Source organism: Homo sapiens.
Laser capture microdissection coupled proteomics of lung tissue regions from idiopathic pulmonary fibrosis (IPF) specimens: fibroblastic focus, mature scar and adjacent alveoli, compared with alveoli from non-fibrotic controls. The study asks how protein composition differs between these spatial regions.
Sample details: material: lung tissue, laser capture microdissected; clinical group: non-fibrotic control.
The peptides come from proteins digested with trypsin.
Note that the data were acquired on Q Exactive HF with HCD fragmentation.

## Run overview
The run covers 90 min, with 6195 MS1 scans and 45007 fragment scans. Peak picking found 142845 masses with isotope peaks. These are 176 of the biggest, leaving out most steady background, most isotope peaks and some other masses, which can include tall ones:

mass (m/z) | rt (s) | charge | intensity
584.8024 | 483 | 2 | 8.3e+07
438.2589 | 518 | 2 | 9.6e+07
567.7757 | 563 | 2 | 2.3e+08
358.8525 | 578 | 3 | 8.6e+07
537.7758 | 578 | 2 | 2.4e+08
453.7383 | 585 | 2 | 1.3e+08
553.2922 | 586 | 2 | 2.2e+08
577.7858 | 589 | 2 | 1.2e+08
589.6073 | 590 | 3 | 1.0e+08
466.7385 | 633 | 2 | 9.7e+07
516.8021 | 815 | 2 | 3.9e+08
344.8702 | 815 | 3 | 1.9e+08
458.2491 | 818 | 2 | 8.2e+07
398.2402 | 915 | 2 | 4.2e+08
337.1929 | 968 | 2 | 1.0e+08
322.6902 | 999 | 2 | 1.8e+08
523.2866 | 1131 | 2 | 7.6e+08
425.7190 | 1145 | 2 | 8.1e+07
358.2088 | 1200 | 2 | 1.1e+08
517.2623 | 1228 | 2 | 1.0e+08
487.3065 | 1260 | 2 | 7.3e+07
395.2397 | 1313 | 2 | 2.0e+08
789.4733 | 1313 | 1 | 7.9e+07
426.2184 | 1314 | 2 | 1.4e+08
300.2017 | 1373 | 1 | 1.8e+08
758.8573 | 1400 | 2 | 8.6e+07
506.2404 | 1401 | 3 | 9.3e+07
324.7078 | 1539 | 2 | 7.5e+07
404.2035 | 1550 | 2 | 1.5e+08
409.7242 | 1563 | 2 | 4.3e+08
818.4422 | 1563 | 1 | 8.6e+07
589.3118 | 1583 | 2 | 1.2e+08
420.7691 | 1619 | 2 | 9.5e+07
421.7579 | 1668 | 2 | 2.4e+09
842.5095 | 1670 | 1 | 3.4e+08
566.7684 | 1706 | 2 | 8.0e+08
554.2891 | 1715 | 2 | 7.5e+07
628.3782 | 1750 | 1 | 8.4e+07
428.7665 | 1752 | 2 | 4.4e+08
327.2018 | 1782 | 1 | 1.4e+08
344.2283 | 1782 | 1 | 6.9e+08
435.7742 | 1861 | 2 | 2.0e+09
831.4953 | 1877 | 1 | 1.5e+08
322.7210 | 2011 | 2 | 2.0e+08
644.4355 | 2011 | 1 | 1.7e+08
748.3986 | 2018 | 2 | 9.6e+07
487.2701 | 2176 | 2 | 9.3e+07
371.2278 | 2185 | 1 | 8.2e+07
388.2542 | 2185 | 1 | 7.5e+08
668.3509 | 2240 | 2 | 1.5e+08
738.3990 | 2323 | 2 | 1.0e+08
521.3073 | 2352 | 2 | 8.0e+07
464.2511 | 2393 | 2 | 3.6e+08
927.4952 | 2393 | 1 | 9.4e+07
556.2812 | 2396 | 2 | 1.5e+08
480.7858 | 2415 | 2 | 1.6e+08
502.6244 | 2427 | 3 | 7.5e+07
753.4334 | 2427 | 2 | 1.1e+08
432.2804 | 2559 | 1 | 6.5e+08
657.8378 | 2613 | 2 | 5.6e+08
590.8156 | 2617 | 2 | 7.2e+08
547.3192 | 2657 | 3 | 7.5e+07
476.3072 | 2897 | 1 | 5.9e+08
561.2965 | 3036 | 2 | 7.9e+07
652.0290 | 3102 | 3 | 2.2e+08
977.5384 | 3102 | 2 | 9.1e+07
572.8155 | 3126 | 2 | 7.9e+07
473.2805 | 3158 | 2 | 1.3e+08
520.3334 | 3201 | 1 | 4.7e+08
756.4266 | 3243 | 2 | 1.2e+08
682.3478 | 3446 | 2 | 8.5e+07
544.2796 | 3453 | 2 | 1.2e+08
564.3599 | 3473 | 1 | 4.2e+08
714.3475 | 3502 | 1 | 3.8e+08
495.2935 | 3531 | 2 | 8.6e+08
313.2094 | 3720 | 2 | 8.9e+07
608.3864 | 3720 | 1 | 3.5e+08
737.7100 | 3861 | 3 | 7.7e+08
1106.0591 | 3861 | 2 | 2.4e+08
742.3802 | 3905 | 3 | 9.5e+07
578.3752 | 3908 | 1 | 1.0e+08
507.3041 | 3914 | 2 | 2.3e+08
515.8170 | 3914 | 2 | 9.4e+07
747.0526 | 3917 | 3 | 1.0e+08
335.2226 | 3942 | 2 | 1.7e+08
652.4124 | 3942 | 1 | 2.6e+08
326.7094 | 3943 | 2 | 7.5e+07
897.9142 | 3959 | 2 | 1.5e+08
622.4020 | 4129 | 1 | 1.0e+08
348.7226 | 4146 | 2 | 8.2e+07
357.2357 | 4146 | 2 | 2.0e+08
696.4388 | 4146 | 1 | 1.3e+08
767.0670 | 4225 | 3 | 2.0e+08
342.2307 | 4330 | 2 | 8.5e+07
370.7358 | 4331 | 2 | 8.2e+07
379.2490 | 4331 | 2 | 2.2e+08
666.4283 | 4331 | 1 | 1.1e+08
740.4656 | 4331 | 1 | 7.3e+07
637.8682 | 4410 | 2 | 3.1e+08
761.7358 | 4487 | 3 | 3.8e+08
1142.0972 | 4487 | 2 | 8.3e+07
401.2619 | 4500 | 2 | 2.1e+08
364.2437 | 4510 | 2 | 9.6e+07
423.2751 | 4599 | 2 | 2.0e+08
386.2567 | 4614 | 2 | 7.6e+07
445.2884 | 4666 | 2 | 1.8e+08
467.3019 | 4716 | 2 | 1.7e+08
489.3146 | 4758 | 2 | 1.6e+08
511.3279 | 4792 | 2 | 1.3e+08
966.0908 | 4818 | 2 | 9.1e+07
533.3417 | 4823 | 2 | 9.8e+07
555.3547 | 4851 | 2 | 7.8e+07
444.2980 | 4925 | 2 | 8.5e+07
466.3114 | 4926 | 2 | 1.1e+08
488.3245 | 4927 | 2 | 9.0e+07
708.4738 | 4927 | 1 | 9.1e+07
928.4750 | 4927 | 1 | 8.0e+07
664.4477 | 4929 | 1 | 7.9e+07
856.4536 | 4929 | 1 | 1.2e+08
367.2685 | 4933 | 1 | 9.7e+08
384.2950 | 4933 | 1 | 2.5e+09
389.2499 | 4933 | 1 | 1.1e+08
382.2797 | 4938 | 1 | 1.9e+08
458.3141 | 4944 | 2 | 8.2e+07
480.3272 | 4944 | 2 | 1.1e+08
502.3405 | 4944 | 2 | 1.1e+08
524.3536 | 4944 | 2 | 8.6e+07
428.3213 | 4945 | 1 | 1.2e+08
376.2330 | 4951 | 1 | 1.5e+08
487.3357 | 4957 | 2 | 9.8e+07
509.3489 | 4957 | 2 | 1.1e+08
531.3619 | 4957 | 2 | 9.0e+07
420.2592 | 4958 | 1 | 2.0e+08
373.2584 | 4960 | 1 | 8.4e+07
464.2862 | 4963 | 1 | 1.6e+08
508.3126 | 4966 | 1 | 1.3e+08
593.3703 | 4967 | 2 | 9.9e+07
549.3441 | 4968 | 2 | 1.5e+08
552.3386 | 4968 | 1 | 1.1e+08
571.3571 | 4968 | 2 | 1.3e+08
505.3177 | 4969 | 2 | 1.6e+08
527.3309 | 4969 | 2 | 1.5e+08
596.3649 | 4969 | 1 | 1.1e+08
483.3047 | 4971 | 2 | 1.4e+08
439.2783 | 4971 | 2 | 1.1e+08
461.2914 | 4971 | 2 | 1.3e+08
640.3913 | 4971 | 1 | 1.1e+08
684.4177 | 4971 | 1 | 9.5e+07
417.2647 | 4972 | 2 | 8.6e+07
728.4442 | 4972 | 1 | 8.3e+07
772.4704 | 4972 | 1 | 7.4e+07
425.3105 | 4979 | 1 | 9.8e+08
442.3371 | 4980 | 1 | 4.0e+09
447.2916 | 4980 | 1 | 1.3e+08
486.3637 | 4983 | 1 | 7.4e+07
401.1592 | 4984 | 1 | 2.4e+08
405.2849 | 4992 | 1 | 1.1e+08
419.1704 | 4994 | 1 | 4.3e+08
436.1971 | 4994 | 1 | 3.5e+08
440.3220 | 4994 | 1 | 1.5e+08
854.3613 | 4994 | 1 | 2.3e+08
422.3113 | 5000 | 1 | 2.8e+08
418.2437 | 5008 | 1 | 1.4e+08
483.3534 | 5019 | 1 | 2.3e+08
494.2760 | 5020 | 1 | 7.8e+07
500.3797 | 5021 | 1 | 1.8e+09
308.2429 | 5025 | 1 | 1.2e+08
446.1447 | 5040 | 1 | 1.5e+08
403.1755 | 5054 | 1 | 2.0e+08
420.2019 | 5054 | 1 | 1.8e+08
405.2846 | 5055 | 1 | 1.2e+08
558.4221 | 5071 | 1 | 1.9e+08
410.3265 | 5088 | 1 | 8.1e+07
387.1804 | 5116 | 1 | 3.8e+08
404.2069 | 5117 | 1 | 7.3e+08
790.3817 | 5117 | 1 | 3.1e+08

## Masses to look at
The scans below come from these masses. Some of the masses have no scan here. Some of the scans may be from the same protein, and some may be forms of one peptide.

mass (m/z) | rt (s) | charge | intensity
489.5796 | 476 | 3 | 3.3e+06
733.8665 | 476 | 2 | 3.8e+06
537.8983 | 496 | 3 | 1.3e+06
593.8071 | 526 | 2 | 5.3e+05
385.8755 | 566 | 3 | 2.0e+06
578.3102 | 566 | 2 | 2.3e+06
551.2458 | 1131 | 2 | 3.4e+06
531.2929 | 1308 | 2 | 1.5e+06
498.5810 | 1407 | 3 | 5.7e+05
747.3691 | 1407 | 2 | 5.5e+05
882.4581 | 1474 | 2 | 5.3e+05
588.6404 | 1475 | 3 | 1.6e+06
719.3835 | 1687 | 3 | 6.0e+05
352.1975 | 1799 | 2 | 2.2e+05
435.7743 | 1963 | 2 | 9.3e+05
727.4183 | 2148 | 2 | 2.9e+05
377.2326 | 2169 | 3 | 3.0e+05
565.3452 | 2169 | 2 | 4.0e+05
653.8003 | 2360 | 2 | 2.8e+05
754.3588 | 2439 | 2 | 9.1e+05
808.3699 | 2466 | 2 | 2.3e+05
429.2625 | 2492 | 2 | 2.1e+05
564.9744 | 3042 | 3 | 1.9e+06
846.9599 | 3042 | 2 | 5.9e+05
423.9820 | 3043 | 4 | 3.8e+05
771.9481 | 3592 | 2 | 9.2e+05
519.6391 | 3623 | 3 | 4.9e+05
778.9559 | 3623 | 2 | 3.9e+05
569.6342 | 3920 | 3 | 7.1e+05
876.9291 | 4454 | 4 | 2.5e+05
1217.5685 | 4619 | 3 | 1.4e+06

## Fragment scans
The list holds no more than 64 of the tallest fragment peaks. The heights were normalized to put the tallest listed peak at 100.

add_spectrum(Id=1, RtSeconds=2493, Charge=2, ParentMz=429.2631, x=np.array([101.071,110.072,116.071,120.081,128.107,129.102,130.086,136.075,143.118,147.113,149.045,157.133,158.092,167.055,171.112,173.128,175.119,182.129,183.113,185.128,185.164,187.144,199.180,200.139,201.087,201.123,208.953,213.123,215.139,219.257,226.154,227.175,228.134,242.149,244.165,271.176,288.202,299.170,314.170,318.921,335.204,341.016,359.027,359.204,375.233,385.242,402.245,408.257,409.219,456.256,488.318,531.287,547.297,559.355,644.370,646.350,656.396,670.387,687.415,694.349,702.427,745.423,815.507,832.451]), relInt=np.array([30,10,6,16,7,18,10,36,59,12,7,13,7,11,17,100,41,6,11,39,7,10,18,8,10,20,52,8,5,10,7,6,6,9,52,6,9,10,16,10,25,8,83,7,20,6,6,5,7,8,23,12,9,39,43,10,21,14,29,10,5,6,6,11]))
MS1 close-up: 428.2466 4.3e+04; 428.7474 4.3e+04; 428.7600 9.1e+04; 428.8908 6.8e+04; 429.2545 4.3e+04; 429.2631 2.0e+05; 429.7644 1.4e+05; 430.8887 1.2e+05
Suggested sequence: GLQALSLR [very high, 99%]
Source protein: E3 ubiquitin-protein ligase RNF213 (RNF213, Q63HN8)
Fragment matches: 143.118 -> a2, 175.119 -> y1, 559.355 -> y5, 101.071 -> Imm-Q, 687.415 -> y6, 335.204 -> y6-H2O 2+, 488.318 -> y4, 375.233 -> y3, 171.112 -> b2, 670.387 -> y6-NH3, 299.170 -> b3, 288.202 -> y2, 158.092 -> y1-NH3, 385.242 -> int. ALSL, 271.176 -> a3

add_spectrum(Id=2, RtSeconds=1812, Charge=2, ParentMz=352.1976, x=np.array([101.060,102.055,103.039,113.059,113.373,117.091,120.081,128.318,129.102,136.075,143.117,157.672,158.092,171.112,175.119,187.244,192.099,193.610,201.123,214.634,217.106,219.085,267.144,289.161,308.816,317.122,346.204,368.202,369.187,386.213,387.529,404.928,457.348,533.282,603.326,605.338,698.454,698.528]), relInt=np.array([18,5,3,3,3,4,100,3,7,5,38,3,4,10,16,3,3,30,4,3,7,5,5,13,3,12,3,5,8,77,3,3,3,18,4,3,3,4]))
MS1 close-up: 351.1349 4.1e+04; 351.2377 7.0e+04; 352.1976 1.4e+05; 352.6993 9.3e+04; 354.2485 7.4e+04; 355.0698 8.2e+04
Suggested sequence: GLFPGGR [high, 90%]
Source protein: Integrin alpha-L (ITGAL, P20701)
Fragment matches: 120.081 -> Imm-F, 386.213 -> y4, 143.117 -> a2, 193.610 -> y4 2+, 533.282 -> y5, 175.119 -> y1, 289.161 -> y3, 171.112 -> b2, 369.187 -> y4-NH3, 267.144 -> y5 2+, 368.202 -> y4-H2O, 158.092 -> y1-NH3

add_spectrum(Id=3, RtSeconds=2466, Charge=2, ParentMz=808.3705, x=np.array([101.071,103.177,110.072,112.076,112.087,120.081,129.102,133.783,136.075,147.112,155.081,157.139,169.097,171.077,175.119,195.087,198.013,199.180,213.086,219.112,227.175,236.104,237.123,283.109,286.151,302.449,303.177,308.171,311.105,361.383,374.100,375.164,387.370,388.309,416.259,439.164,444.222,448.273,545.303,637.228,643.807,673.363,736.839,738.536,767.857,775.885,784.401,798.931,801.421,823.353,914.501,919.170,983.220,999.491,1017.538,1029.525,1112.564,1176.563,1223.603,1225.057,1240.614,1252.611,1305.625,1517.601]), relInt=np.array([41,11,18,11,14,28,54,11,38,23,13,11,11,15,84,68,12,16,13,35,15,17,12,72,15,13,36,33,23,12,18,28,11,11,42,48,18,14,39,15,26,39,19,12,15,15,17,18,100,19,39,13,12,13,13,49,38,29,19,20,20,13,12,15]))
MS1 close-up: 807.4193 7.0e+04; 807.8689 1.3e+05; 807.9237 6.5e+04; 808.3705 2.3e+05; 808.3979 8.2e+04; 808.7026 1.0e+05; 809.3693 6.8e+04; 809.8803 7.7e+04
Suggested sequence: not identified
Some peaks fit a peptide that may have been co-isolated: M[Oxidation]YQM[Oxidation]DIQQELQR, charge 2, m/z 807.87; its peaks: 175.119 -> y1, 303.177 -> y2, 311.105 -> b2, 416.259 -> y3, 439.164 -> b3, 545.303 -> y4, 673.363 -> y5, 801.421 -> y6, 914.501 -> y7, 1029.525 -> y8, 1176.563 -> y9

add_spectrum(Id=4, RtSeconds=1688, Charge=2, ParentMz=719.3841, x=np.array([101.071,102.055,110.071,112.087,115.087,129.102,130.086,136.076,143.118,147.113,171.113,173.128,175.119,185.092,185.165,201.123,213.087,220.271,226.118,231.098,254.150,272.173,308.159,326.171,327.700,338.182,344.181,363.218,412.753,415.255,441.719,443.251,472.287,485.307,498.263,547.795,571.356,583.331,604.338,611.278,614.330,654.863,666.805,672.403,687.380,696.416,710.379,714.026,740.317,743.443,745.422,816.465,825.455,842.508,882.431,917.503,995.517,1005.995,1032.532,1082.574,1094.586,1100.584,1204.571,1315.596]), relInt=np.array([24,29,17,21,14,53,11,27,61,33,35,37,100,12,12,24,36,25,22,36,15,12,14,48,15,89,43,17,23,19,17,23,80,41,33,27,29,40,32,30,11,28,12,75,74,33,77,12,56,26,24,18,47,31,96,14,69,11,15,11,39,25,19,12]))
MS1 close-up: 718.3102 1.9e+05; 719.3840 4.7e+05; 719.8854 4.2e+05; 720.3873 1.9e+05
Suggested sequence: ETIVLK[Methyl]EGSEYR [high, 90%]
Source protein: Rho GDP-dissociation inhibitor 2 (ARHGDIB, P52566)
Fragment matches: 175.119 -> y1, 882.431 -> y7, 338.182 -> y2, 710.379 -> parent-H2O 2+, 995.517 -> y8, 740.317 -> y6, 326.171 -> b3-H2O, 344.181 -> b3, 1094.586 -> y9, 213.087 -> b2-H2O, 231.098 -> b2, 498.263 -> y8 2+, 604.338 -> y10 2+, 611.278 -> y5, 102.055 -> a1, 654.863 -> y11 2+, 136.076 -> Imm-Y, 547.795 -> y9 2+, 1100.584 -> b10, 443.251 -> b4, 112.087 -> Imm-R-NH3, 415.255 -> a4, 441.719 -> y7 2+, 1082.574 -> b10-H2O

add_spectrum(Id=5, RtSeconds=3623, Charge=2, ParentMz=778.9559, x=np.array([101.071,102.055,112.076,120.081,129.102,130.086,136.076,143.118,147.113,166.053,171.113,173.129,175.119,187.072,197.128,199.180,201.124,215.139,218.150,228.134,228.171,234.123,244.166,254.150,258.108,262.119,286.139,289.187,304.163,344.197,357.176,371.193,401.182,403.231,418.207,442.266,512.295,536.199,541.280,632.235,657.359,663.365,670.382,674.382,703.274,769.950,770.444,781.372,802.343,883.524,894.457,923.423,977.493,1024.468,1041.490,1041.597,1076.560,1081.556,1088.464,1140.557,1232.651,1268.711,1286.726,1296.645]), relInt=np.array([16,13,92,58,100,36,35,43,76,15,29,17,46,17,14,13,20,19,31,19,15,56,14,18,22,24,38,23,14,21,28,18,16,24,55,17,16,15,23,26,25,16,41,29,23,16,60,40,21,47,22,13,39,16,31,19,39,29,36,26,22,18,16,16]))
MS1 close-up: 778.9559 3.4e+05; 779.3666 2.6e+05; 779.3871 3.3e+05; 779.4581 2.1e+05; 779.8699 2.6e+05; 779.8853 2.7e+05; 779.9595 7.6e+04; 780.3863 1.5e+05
Suggested sequence: K[Methyl]QSLGELIGTLNAAK [high, 90%]
Source protein: Triosephosphate isomerase (TPI1, P60174)
Fragment matches: 129.102 -> y1-H2O, 147.113 -> y1, 770.444 -> b7, 883.524 -> b8, 670.382 -> b13 2+, 130.086 -> y1-NH3, 218.150 -> y2, 674.382 -> y7, 657.359 -> b6, 403.231 -> y4, 289.187 -> y3, 201.124 -> y2-NH3, 1041.597 -> b10, 254.150 -> b2-NH3, 1268.711 -> b12, 442.266 -> b8 2+, 512.295 -> b10-H2O 2+, 1286.726 -> y13, 769.950 -> parent-H2O 2+, 101.071 -> Imm-Q, 102.055 -> Imm-E

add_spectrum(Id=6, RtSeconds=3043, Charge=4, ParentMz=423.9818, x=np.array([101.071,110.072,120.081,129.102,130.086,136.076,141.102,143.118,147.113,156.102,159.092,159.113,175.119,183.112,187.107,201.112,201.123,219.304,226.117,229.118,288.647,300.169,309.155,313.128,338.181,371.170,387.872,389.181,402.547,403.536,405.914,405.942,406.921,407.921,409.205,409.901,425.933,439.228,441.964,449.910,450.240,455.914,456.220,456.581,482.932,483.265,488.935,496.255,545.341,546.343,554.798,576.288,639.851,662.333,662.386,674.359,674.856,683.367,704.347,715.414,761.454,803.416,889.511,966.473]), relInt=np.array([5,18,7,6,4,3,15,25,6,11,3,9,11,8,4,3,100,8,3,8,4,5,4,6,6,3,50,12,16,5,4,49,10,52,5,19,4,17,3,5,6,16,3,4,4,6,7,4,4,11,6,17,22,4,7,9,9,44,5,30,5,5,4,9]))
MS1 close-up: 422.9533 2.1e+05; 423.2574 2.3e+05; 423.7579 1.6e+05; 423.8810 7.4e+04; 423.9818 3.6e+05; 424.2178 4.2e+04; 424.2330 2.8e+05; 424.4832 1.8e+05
Suggested sequence: DIVSGLK[Methyl]YVQHTYR [high, 90%]
Source protein: Rho GDP-dissociation inhibitor 2 (ARHGDIB, P52566)
Fragment matches: 201.123 -> a2, 683.367 -> y11 2+, 639.851 -> y10 2+, 110.072 -> Imm-H, 576.288 -> y4, 439.228 -> y3, 455.914 -> y11 3+, 175.119 -> y1, 674.856 -> y11-NH3 2+, 966.473 -> y7, 159.113 -> int. VS-CO, 674.359 -> y11-H2O 2+, 229.118 -> b2, 488.935 -> y12 3+, 554.798 -> y8 2+, 338.181 -> y2, 101.071 -> Imm-Q, 704.347 -> y5, 803.416 -> y6, 187.107 -> int. VS, 288.647 -> y4 2+, 136.076 -> Imm-Y

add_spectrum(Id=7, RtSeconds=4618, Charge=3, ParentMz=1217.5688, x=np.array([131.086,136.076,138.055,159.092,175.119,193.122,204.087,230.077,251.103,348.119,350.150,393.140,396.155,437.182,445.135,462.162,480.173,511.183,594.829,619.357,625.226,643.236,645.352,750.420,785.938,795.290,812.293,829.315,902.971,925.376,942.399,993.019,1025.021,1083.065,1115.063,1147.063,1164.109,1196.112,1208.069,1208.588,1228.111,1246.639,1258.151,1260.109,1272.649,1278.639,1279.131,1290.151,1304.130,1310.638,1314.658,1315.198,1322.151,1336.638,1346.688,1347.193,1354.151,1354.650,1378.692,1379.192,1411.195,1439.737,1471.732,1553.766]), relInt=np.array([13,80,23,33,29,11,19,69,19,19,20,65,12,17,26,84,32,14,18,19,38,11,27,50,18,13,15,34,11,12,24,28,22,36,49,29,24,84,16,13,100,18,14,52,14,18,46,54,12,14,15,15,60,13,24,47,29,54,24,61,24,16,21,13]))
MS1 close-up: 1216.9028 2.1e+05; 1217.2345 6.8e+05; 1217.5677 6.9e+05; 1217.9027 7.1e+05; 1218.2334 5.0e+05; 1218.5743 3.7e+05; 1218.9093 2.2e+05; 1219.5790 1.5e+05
Suggested sequence: unidentified

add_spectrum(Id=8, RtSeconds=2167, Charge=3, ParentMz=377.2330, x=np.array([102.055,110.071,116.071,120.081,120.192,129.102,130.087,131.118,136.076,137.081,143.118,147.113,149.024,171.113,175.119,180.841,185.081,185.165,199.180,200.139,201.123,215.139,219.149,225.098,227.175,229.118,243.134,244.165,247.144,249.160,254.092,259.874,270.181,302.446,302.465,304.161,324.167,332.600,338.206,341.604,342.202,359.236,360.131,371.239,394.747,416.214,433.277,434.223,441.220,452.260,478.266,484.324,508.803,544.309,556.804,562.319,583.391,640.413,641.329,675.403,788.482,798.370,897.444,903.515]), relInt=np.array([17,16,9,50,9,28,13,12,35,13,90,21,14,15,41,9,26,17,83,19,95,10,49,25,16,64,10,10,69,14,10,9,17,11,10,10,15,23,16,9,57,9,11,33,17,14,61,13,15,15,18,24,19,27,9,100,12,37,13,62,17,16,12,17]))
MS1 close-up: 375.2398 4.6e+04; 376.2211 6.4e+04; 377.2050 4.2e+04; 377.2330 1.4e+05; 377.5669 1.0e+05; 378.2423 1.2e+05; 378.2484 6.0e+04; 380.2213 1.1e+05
Suggested sequence: ILDLIESGK[Methyl]K [high, 85%]
Source protein: Aldehyde dehydrogenase 1A1 (ALDH1A1, P00352)
Fragment matches: 562.319 -> y5, 199.180 -> a2, 675.403 -> y6, 433.277 -> y4, 342.202 -> b3, 129.102 -> y1-H2O, 544.309 -> y5-H2O, 147.113 -> y1, 508.803 -> y9 2+, 394.747 -> y7 2+, 102.055 -> Imm-E, 788.482 -> y7, 903.515 -> y8, 338.206 -> y6 2+, 227.175 -> b2, 452.260 -> y8 2+, 416.214 -> int. ESGK[Methyl], 130.087 -> y1-NH3

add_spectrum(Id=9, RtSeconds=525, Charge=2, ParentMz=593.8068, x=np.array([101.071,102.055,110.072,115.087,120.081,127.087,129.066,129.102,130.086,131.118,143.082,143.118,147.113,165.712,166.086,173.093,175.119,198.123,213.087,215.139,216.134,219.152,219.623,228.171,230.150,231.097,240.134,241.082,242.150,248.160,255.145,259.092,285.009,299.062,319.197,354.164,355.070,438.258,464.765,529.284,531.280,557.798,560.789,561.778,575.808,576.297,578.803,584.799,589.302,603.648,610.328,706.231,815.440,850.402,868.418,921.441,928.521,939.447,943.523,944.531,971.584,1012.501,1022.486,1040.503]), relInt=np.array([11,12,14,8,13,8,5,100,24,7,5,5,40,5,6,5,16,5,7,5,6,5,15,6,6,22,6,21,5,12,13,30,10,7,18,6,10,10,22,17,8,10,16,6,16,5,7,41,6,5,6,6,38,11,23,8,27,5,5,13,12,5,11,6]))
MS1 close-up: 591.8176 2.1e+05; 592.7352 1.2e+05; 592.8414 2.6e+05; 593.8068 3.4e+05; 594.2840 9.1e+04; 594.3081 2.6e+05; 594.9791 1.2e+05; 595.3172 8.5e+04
Suggested sequence: EELGARPDATK [very high, 99%]
Source protein: Integrin alpha-L (ITGAL, P20701)
Fragment matches: 129.102 -> y1-H2O, 584.799 -> parent-H2O 2+, 147.113 -> y1, 815.440 -> y8, 259.092 -> b2, 928.521 -> y9, 130.086 -> y1-NH3, 868.418 -> b8, 231.097 -> a2, 464.765 -> y9 2+, 241.082 -> b2-H2O, 319.197 -> y3, 529.284 -> y10 2+, 248.160 -> y2, 102.055 -> a1, 850.402 -> b8-H2O, 1022.486 -> b10-H2O, 101.071 -> int. GA-CO, 531.280 -> y5, 921.441 -> b9-H2O, 213.087 -> int. PD, 354.164 -> b3-H2O, 230.150 -> y2-H2O, 1040.503 -> b10, 173.093 -> int. AT, 939.447 -> b9, 242.150 -> int. LGA, 129.066 -> int. GA, 1012.501 -> a10

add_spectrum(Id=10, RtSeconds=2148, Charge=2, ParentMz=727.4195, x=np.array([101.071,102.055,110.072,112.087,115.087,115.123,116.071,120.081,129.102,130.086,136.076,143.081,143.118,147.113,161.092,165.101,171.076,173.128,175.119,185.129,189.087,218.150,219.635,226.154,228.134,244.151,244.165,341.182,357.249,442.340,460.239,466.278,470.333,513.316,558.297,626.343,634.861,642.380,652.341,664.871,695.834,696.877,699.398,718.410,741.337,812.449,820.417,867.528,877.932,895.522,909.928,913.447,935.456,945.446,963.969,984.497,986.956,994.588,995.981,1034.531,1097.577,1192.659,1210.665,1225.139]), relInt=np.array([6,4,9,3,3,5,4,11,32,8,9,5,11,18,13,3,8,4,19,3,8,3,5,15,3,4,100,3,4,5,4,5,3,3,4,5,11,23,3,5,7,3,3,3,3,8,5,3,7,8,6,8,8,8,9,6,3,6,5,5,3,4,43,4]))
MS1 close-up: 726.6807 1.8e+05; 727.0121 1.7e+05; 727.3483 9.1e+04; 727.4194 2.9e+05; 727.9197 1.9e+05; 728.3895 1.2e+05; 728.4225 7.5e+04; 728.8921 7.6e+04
Suggested sequence: unknown

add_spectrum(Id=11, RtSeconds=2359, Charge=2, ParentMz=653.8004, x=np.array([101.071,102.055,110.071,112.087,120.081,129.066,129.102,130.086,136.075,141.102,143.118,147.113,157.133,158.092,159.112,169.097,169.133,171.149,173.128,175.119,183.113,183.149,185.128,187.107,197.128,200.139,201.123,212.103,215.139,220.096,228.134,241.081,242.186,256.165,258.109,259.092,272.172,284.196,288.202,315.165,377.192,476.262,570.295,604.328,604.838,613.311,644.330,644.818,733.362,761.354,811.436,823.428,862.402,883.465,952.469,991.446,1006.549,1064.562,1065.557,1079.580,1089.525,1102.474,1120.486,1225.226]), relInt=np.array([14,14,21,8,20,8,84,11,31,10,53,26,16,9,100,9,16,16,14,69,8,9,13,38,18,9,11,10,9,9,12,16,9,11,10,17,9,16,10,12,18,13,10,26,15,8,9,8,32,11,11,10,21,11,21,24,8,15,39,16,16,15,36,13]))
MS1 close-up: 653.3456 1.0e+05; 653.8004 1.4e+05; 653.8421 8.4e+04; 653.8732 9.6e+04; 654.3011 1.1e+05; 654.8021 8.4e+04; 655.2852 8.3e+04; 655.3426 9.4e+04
Suggested sequence: SVEEEEQVW[Oxidation]R [high, 90%]
Source protein: Ribosome-binding protein 1 (RRBP1, Q9P2E9)
Fragment matches: 159.112 -> a2, 175.119 -> y1, 187.107 -> b2, 1120.486 -> y8, 733.362 -> y5, 991.446 -> y7, 862.402 -> y6, 377.192 -> y2, 1102.474 -> y8-H2O, 102.055 -> Imm-E, 101.071 -> Imm-Q, 476.262 -> y3, 158.092 -> y1-NH3, 169.097 -> b2-H2O, 112.087 -> Imm-R-NH3

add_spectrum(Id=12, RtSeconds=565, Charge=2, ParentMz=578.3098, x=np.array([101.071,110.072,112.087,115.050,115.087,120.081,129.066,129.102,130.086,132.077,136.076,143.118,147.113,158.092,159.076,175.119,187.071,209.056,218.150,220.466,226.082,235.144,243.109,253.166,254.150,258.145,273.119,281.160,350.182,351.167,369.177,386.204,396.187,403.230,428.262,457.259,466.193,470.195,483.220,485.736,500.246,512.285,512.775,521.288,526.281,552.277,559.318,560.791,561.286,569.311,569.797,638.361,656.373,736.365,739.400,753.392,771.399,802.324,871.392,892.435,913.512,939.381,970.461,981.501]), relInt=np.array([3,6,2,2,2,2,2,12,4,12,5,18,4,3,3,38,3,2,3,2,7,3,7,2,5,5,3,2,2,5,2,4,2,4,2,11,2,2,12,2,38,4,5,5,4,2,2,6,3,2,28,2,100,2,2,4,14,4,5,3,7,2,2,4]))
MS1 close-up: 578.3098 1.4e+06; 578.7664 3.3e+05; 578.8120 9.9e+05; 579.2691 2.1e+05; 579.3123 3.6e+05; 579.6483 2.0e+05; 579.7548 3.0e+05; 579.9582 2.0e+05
Suggested sequence: NQK[Methyl]DPGVLDR [high, 90%]
Source protein: Protein S100-A11 (S100A11, P31949)
Fragment matches: 656.373 -> y6, 175.119 -> y1, 500.246 -> b4, 569.797 -> parent-NH3 2+, 771.399 -> y7, 483.220 -> b4-NH3, 457.259 -> y8 2+, 913.512 -> y8, 243.109 -> b2, 226.082 -> b2-NH3, 512.775 -> y9-NH3 2+, 258.145 -> int. K[Methyl]D, 254.150 -> int. PGV, 521.288 -> y9 2+, 753.392 -> b7, 386.204 -> y7 2+, 981.501 -> b9, 403.230 -> y3, 512.285 -> y9-H2O 2+, 158.092 -> y1-NH3, 273.119 -> y2-NH3, 101.071 -> Imm-Q, 112.087 -> Imm-R-NH3, 369.177 -> int. DPGV, 638.361 -> y6-H2O, 559.318 -> y5, 736.365 -> b7-NH3

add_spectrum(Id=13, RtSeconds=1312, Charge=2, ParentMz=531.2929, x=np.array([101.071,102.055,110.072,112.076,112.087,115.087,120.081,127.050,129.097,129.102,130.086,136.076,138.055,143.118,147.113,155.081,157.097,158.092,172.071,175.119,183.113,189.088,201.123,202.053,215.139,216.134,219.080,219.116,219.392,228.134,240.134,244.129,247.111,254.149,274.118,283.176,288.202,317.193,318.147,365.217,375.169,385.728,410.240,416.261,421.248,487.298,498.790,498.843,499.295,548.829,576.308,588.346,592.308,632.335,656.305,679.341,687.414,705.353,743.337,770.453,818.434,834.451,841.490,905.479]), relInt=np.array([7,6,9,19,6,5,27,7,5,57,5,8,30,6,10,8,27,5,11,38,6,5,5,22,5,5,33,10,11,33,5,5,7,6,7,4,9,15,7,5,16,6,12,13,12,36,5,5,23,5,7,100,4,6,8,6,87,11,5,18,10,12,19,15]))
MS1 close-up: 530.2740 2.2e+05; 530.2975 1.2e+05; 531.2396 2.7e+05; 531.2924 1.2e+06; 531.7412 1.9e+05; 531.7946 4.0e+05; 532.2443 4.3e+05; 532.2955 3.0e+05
Suggested sequence: GVAM[Oxidation]VTAVAAR [very high, 99%]
Source protein: Hexokinase-3 (HK3, P52790)
Fragment matches: 588.346 -> y6, 687.414 -> y7, 129.102 -> a2, 175.119 -> y1, 487.298 -> y5, 228.134 -> b3, 219.080 -> int. AM[Oxidation], 157.097 -> b2, 499.295 -> parent-CH4SO 2+, 841.490 -> y9-CH4SO, 770.453 -> y8-CH4SO, 375.169 -> b4, 905.479 -> y9, 317.193 -> y3, 416.261 -> y4, 410.240 -> b5-CH4SO, 834.451 -> y8, 219.116 -> int. M[Oxidation]V-CO, 247.111 -> int. M[Oxidation]V, 318.147 -> int. VAM[Oxidation], 183.113 -> int. VT-H2O, 112.087 -> Imm-R-NH3, 201.123 -> int. VT, 158.092 -> y1-NH3

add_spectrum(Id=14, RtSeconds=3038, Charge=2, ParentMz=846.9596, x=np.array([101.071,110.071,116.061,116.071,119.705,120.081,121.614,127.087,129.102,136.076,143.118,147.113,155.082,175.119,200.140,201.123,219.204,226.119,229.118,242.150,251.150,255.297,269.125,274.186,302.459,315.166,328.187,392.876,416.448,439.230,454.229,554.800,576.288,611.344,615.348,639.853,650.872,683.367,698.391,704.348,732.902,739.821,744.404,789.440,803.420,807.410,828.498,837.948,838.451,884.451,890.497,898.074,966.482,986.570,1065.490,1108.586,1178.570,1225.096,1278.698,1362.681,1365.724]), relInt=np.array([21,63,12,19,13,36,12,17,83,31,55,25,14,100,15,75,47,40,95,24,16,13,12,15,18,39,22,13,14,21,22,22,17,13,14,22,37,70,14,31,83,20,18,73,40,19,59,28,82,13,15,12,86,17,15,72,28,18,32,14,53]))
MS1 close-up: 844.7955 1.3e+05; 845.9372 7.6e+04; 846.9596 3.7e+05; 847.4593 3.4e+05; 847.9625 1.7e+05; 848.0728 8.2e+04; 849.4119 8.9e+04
The same neutral mass as scan 6, in a different charge state and at about the same time. Shared peaks include that scan's y3, y4, y5, y6, y7, y8 2+, y10 2+ and y11 2+.
Suggested sequence: DIVSGLK[Methyl]YVQHTYR [high, 90%]
Source protein: Rho GDP-dissociation inhibitor 2 (ARHGDIB, P52566)
Fragment matches: 175.119 -> y1, 229.118 -> b2, 966.482 -> y7, 732.902 -> y12 2+, 838.451 -> parent-NH3 2+, 201.123 -> a2, 789.440 -> y13 2+, 1108.586 -> y8, 683.367 -> y11 2+, 110.071 -> Imm-H, 1365.724 -> y11, 803.420 -> y6, 1278.698 -> y10, 704.348 -> y5, 136.076 -> Imm-Y, 837.948 -> parent-H2O 2+, 554.800 -> y8 2+, 328.187 -> b3, 454.229 -> b5-H2O, 639.853 -> y10 2+, 439.230 -> y3, 101.071 -> Imm-Q, 576.288 -> y4, 890.497 -> b8, 611.344 -> y9 2+

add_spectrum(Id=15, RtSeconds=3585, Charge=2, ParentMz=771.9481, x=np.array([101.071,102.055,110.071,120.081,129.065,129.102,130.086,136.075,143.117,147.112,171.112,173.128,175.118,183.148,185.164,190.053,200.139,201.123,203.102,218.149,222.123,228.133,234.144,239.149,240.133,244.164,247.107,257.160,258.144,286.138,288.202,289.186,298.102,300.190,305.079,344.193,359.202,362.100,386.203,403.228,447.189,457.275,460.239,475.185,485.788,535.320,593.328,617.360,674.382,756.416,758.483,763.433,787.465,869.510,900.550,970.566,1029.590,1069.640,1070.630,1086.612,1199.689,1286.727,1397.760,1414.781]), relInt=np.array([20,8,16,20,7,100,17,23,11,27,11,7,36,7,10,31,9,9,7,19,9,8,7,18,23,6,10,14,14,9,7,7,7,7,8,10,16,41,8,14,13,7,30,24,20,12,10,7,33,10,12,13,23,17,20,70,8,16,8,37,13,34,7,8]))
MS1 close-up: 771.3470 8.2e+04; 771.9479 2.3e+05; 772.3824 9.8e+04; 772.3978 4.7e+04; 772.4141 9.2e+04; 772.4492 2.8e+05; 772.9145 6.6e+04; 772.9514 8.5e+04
Compared with scan 5, this peptide measures about 14.02 Da lighter. The peaks in common include scan 5's y1, y2, y3, y4, y7 and y13. Moved by the same mass: that scan's b7 to 756.416, b8 to 869.510.
Suggested sequence: KQSLGELIGTLNAAK [very high, 99%]
Source protein: Triosephosphate isomerase (TPI1, P60174)
Fragment matches: 129.102 -> y1-H2O, 1086.612 -> y11, 1286.727 -> y13, 674.382 -> y7, 147.112 -> y1, 240.133 -> b2-NH3, 787.465 -> y8, 900.550 -> y9, 101.071 -> Imm-Q, 218.149 -> y2, 239.149 -> b2-H2O, 130.086 -> y1-NH3, 869.510 -> b8, 257.160 -> b2, 403.228 -> y4, 258.144 -> int. SLG, 763.433 -> parent-NH3 2+, 1199.689 -> y12, 344.193 -> b3, 756.416 -> b7, 201.123 -> y2-NH3, 200.139 -> y2-H2O, 1029.590 -> y10, 386.203 -> y4-NH3, 102.055 -> Imm-E, 1414.781 -> y14, 617.360 -> y6, 289.186 -> y3, 457.275 -> b4, 1397.760 -> y14-NH3

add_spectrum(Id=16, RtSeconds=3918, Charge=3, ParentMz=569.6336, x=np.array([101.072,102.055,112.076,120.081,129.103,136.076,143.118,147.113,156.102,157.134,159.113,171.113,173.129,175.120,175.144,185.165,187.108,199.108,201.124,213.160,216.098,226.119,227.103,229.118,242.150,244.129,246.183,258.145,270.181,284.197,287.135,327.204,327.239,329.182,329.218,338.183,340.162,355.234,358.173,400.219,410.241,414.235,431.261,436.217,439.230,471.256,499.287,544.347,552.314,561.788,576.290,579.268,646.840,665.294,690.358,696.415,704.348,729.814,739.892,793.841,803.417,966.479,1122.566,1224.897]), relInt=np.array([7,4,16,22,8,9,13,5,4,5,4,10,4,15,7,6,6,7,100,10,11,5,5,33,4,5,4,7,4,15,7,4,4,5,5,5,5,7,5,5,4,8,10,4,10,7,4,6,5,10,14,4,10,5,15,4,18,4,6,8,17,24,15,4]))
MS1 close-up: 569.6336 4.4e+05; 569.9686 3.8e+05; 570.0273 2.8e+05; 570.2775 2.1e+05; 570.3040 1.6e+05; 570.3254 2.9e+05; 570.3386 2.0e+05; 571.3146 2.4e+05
Compared with scan 14, this peptide measures about 13.97 Da heavier. The peaks in common include scan 14's b2, y1, y3, y4, y5, y6 and y7. Shifted by that mass, divided by the ion's charge: scan 14's y8 to 1122.566, y8 2+ to 561.788, y10 2+ to 646.840, y11 2+ to 690.358, y12 2+ to 739.892.
Suggested sequence: DIVSGLK[Formyl]YVQHTYR [high, 90%]
Source protein: Rho GDP-dissociation inhibitor 2 (ARHGDIB, P52566)
Fragment matches: 201.124 -> a2, 229.118 -> b2, 966.479 -> y7, 704.348 -> y5, 803.417 -> y6, 175.120 -> y1, 690.358 -> y11 2+, 1122.566 -> y8, 576.290 -> y4, 143.118 -> int. GL-CO, 171.113 -> int. GL, 439.230 -> y3, 561.788 -> y8 2+, 646.840 -> y10 2+, 213.160 -> int. IV, 136.076 -> Imm-Y, 414.235 -> int. SGLK[Formyl], 101.072 -> Imm-Q, 258.145 -> int. SGL, 187.108 -> int. VS, 739.892 -> y12 2+, 185.165 -> int. IV-CO, 226.119 -> int. VSG-H2O, 338.183 -> y2, 244.129 -> int. VSG, 159.113 -> int. VS-CO, 327.204 -> int. GLK[Formyl], 270.181 -> int. LK[Formyl]

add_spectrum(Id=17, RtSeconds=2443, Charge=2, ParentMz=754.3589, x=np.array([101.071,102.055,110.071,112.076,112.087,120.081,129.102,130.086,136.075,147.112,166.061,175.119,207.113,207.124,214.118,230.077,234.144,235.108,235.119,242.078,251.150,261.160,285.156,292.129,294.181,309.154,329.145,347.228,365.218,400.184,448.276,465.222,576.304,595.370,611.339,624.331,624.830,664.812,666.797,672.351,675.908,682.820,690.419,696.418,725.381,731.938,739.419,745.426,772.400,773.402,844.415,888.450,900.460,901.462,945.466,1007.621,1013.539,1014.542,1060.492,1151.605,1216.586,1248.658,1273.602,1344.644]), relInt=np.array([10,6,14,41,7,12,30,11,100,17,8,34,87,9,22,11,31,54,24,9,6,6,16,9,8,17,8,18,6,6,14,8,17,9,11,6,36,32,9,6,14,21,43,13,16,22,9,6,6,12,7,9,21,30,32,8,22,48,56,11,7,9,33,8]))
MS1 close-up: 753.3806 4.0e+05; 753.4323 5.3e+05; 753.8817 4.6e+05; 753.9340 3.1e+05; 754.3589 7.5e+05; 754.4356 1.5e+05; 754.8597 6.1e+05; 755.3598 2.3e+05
Suggested sequence: YAGK[Formyl]DGYNYTLSK [high, 90%]
Source protein: Protein S100-A11 (S100A11, P31949)
Fragment matches: 136.075 -> Imm-Y, 207.113 -> a2, 1060.492 -> y9, 235.108 -> b2, 1273.602 -> y11, 945.466 -> y8, 234.144 -> y2, 129.102 -> y1-H2O, 214.118 -> int. GK[Formyl], 347.228 -> y3, 147.112 -> y1, 725.381 -> y6, 285.156 -> int. AGK[Formyl], 448.276 -> y4, 130.086 -> y1-NH3, 611.339 -> y5, 292.129 -> b3, 888.450 -> y7, 1344.644 -> y12, 329.145 -> int. GK[Formyl]D, 1216.586 -> y10, 400.184 -> int. AGK[Formyl]D

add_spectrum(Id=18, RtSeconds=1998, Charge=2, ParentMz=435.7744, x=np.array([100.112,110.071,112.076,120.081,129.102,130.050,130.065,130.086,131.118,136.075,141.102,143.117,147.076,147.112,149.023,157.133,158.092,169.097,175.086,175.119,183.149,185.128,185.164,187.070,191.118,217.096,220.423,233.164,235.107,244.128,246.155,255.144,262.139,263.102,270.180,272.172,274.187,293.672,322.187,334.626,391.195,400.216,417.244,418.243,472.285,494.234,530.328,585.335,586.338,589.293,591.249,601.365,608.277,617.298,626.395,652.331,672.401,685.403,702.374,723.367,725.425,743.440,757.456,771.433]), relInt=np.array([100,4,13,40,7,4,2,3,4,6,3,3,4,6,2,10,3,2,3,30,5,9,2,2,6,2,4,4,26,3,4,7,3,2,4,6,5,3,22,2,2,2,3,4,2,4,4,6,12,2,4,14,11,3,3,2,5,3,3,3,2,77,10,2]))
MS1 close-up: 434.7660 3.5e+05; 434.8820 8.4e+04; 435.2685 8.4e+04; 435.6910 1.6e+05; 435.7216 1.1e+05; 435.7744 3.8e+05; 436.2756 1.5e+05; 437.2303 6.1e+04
Suggested sequence: IK[Formyl]ALLER [low, 40%]
Source protein: Heterogeneous nuclear ribonucleoprotein R (HNRNPR, O43390) (or a close relative), if the peptide is right
Fragment matches: 175.119 -> y1, 601.365 -> y5, 757.456 -> y6, 270.180 -> b2, 530.328 -> y4, 158.092 -> y1-NH3, 417.244 -> y3, 400.216 -> y3-NH3

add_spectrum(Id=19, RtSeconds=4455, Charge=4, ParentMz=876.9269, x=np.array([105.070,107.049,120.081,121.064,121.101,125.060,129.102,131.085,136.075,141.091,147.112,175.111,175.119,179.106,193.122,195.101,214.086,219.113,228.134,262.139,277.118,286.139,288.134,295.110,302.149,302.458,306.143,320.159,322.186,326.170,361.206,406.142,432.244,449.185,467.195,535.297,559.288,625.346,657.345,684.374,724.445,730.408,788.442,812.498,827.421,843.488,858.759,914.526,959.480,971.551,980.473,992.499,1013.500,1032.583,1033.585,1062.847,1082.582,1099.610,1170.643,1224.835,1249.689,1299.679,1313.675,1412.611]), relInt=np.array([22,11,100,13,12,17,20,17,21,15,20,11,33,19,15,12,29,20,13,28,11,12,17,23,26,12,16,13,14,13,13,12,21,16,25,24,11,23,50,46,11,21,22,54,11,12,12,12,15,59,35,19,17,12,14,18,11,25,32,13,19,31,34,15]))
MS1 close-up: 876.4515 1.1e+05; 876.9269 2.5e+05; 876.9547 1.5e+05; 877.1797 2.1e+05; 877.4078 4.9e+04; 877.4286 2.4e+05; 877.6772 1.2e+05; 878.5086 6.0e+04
Suggested sequence: ATFM[Oxidation]VGSYGPRPEEYEFLTPVEEAPKGM[Oxidation]LAR [low, 60%]
Source protein: Rho GDP-dissociation inhibitor 2 (ARHGDIB, P52566), if the peptide is right
Fragment matches: 120.081 -> Imm-F, 657.345 -> y12 2+, 980.473 -> y26 3+, 1313.675 -> y12, 175.119 -> y1, 302.149 -> b3-H2O, 467.195 -> b4, 625.346 -> y12-CH4SO 2+, 788.442 -> y7, 136.075 -> Imm-Y, 1249.689 -> y12-CH4SO, 1013.500 -> y27 3+, 449.185 -> b4-H2O, 320.159 -> b3, 326.170 -> int. PVE, 724.445 -> y7-CH4SO, 559.288 -> y10 2+

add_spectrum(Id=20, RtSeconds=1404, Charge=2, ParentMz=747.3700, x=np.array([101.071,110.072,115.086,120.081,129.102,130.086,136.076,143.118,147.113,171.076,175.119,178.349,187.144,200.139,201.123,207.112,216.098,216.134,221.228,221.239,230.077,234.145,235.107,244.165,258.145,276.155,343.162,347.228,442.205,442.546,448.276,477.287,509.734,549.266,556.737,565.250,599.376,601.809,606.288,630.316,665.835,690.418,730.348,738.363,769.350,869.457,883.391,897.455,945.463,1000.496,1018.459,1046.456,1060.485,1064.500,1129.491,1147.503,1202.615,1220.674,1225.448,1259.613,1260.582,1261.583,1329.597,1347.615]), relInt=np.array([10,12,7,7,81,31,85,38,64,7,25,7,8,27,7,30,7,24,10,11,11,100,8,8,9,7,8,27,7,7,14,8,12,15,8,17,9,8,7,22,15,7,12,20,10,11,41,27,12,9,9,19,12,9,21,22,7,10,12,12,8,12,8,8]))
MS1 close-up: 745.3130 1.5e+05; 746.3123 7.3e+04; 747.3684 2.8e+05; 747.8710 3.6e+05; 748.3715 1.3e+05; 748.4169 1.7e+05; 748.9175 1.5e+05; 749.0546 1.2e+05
Compared with scan 17, this peptide measures about 13.98 Da lighter. Recurring here: that scan's b2, y1, y2, y3, y4, y8 and y9. Moved by the same mass: scan 17's y11 to 1259.613.
Suggested sequence: YAGK[Methyl]DGYNYTLSK [high, 90%]
Source protein: Protein S100-A11 (S100A11, P31949)
Fragment matches: 234.145 -> y2, 136.076 -> Imm-Y, 129.102 -> y1-H2O, 147.113 -> y1, 883.391 -> b8, 130.086 -> y1-NH3, 207.112 -> a2, 200.139 -> int. GK[Methyl], 347.228 -> y3, 216.134 -> y2-H2O, 630.316 -> y11 2+, 1147.503 -> b10, 1129.491 -> b10-H2O, 738.363 -> parent-H2O 2+, 1046.456 -> b9, 565.250 -> b10-H2O 2+, 665.835 -> y12 2+, 549.266 -> b5, 448.276 -> y4, 1060.485 -> y9, 945.463 -> y8, 1259.613 -> y11, 1261.583 -> b11 M+1, 769.350 -> b7, 1018.459 -> a9, 258.145 -> int. K[Methyl]D, 1260.582 -> b11, 601.809 -> y10 2+, 1347.615 -> b12, 235.107 -> b2, 606.288 -> b6, 442.205 -> b8 2+, 201.123 -> int. LS

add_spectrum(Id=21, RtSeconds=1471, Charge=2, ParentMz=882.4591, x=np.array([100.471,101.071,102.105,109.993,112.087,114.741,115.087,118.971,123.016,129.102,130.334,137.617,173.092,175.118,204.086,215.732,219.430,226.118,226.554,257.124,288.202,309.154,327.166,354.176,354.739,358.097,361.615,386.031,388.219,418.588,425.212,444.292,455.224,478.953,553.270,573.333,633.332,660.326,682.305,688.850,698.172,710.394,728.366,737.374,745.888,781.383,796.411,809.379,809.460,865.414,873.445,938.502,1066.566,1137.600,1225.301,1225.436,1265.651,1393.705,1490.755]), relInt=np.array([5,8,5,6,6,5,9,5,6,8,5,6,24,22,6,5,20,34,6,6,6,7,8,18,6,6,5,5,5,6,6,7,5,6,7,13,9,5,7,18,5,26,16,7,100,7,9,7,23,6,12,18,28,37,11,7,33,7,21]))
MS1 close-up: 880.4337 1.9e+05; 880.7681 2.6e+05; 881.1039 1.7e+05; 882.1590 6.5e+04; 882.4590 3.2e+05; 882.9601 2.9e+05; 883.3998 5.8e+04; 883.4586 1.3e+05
Suggested sequence: TATPQQAQEVHEK[Formyl]LR [high, 90%]
Source protein: Triosephosphate isomerase (TPI1, P60174)
Fragment matches: 745.888 -> y12 2+, 1137.600 -> y9, 226.118 -> int. PQ, 1265.651 -> y10, 1066.566 -> y8, 710.394 -> y5, 173.092 -> b2, 809.460 -> y6, 175.118 -> y1, 1490.755 -> y12, 688.850 -> y11-NH3 2+, 938.502 -> y7, 354.176 -> int. PQQ, 573.333 -> y4, 873.445 -> parent-H2O 2+, 796.411 -> y13 2+, 633.332 -> y10 2+, 101.071 -> Imm-Q, 327.166 -> int. TPQ, 1393.705 -> y11, 444.292 -> y3, 737.374 -> y12-NH3 2+, 309.154 -> int. TPQ-H2O, 553.270 -> int. PQQAQ, 809.379 -> b8-NH3, 425.212 -> int. PQQA, 257.124 -> int. QQ, 112.087 -> Imm-R-NH3, 288.202 -> y2, 455.224 -> int. TPQQ

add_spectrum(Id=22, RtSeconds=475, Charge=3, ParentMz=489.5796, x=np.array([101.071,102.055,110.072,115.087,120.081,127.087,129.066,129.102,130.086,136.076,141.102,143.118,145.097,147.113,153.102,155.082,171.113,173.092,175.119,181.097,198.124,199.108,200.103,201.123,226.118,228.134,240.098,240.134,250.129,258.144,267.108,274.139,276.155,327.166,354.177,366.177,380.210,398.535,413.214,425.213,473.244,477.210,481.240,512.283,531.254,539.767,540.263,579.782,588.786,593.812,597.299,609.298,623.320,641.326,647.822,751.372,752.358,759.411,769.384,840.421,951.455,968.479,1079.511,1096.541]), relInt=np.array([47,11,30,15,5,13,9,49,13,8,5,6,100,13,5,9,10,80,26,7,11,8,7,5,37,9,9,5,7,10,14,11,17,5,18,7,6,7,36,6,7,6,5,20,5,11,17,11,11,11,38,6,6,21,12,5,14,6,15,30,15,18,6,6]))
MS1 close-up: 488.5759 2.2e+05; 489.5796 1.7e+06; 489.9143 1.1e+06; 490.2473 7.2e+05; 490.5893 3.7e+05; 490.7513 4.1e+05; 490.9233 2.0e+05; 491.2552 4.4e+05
Against scan 21, this peptide measures about 297.19 Da lighter. The peaks in common include that scan's b2. Shifted by that mass: that scan's y5 to 413.214 (y3 here), y6 to 512.283 (y4 here), y7 to 641.326 (y5 here), y8 to 769.384 (y6 here), y9 to 840.421 (y7 here).
Suggested sequence: TATPQQAQEVHEK [very high, 99%]
Source protein: Triosephosphate isomerase (TPI1, P60174)
Fragment matches: 145.097 -> a2, 173.092 -> b2, 129.102 -> y1-H2O, 101.071 -> Imm-Q, 597.299 -> y10 2+, 226.118 -> int. PQ, 413.214 -> y3, 840.421 -> y7, 110.072 -> Imm-H, 641.326 -> y5, 512.283 -> y4, 968.479 -> y8, 354.177 -> int. PQQ, 276.155 -> y2, 540.263 -> y9-NH3 2+, 769.384 -> y6, 951.455 -> y8-NH3, 267.108 -> int. HE, 752.358 -> y6-NH3, 147.113 -> y1, 130.086 -> y1-NH3, 647.822 -> y11 2+, 539.767 -> y9-H2O 2+, 198.124 -> int. PQ-CO, 102.055 -> Imm-E, 274.139 -> b3, 588.786 -> y10-NH3 2+, 258.144 -> y2-H2O, 171.113 -> int. TP-CO, 155.082 -> b2-H2O, 199.108 -> int. TP, 181.097 -> int. TP-H2O, 200.103 -> int. QA, 366.177 -> int. EVH, 398.535 -> y10 3+, 425.213 -> int. PQQA, 1079.511 -> y9-NH3, 623.320 -> y5-H2O, 1096.541 -> y9, 609.298 -> b6-H2O, 481.240 -> b5-H2O, 327.166 -> int. TPQ, 751.372 -> y6-H2O

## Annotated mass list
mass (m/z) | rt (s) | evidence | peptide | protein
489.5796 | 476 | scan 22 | TATPQQAQEVHEK | TPI1
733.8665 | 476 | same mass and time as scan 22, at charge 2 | TATPQQAQEVHEK | TPI1
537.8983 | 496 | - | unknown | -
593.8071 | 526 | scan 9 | EELGARPDATK | ITGAL
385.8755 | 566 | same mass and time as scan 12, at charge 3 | NQK[Methyl]DPGVLDR | S100A11
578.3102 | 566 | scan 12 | NQK[Methyl]DPGVLDR | S100A11
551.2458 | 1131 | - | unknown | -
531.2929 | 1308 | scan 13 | GVAM[Oxidation]VTAVAAR | HK3
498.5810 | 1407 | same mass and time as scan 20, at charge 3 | YAGK[Methyl]DGYNYTLSK | S100A11
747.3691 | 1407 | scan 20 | YAGK[Methyl]DGYNYTLSK | S100A11
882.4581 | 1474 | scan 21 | TATPQQAQEVHEK[Formyl]LR | TPI1
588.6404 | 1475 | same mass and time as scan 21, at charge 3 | TATPQQAQEVHEK[Formyl]LR | TPI1
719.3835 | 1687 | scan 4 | ETIVLK[Methyl]EGSEYR | ARHGDIB
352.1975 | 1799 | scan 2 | GLFPGGR | ITGAL
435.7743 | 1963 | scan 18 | IK[Formyl]ALLER (only a guess) | HNRNPR (or a close relative), if the peptide is right
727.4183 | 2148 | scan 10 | unknown | -
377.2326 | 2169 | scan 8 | ILDLIESGK[Methyl]K | ALDH1A1
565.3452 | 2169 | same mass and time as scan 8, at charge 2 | ILDLIESGK[Methyl]K | ALDH1A1
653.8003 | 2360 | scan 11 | SVEEEEQVW[Oxidation]R | RRBP1
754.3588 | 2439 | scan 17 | YAGK[Formyl]DGYNYTLSK | S100A11
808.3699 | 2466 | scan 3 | unknown | -
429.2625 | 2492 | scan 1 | GLQALSLR | RNF213
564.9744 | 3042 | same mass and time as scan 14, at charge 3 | DIVSGLK[Methyl]YVQHTYR | ARHGDIB
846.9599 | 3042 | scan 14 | DIVSGLK[Methyl]YVQHTYR | ARHGDIB
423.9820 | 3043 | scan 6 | DIVSGLK[Methyl]YVQHTYR | ARHGDIB
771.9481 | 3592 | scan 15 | KQSLGELIGTLNAAK | TPI1
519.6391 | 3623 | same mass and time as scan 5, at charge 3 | K[Methyl]QSLGELIGTLNAAK | TPI1
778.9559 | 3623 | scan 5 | K[Methyl]QSLGELIGTLNAAK | TPI1
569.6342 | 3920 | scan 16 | DIVSGLK[Formyl]YVQHTYR | ARHGDIB
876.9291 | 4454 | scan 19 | ATFM[Oxidation]VGSYGPRPEEYEFLTPVEEAPKGM[Oxidation]LAR (uncertain) | ARHGDIB, if the peptide is right
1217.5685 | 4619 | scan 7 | unknown | -

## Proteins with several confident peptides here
- Scans 2 and 9: 2 peptides of Integrin alpha-L (ITGAL, P20701). These scans cover residues 247-257 and 686-692 of its 1170 residues.
- Scans 4, 6, 14 and 16: 2 peptides of Rho GDP-dissociation inhibitor 2 (ARHGDIB, P52566). These scans cover residues 97-108 and 118-131 of its 201 residues. Scan 19 may belong here too.
- Scans 5, 15, 21 and 22: 3 peptides of Triosephosphate isomerase (TPI1, P60174). These scans cover residues 19-33 and 176-190 of its 249 residues.
- Scans 12, 17 and 20: 2 peptides of Protein S100-A11 (S100A11, P31949). These scans cover residues 24-36 and 53-62 of its 105 residues.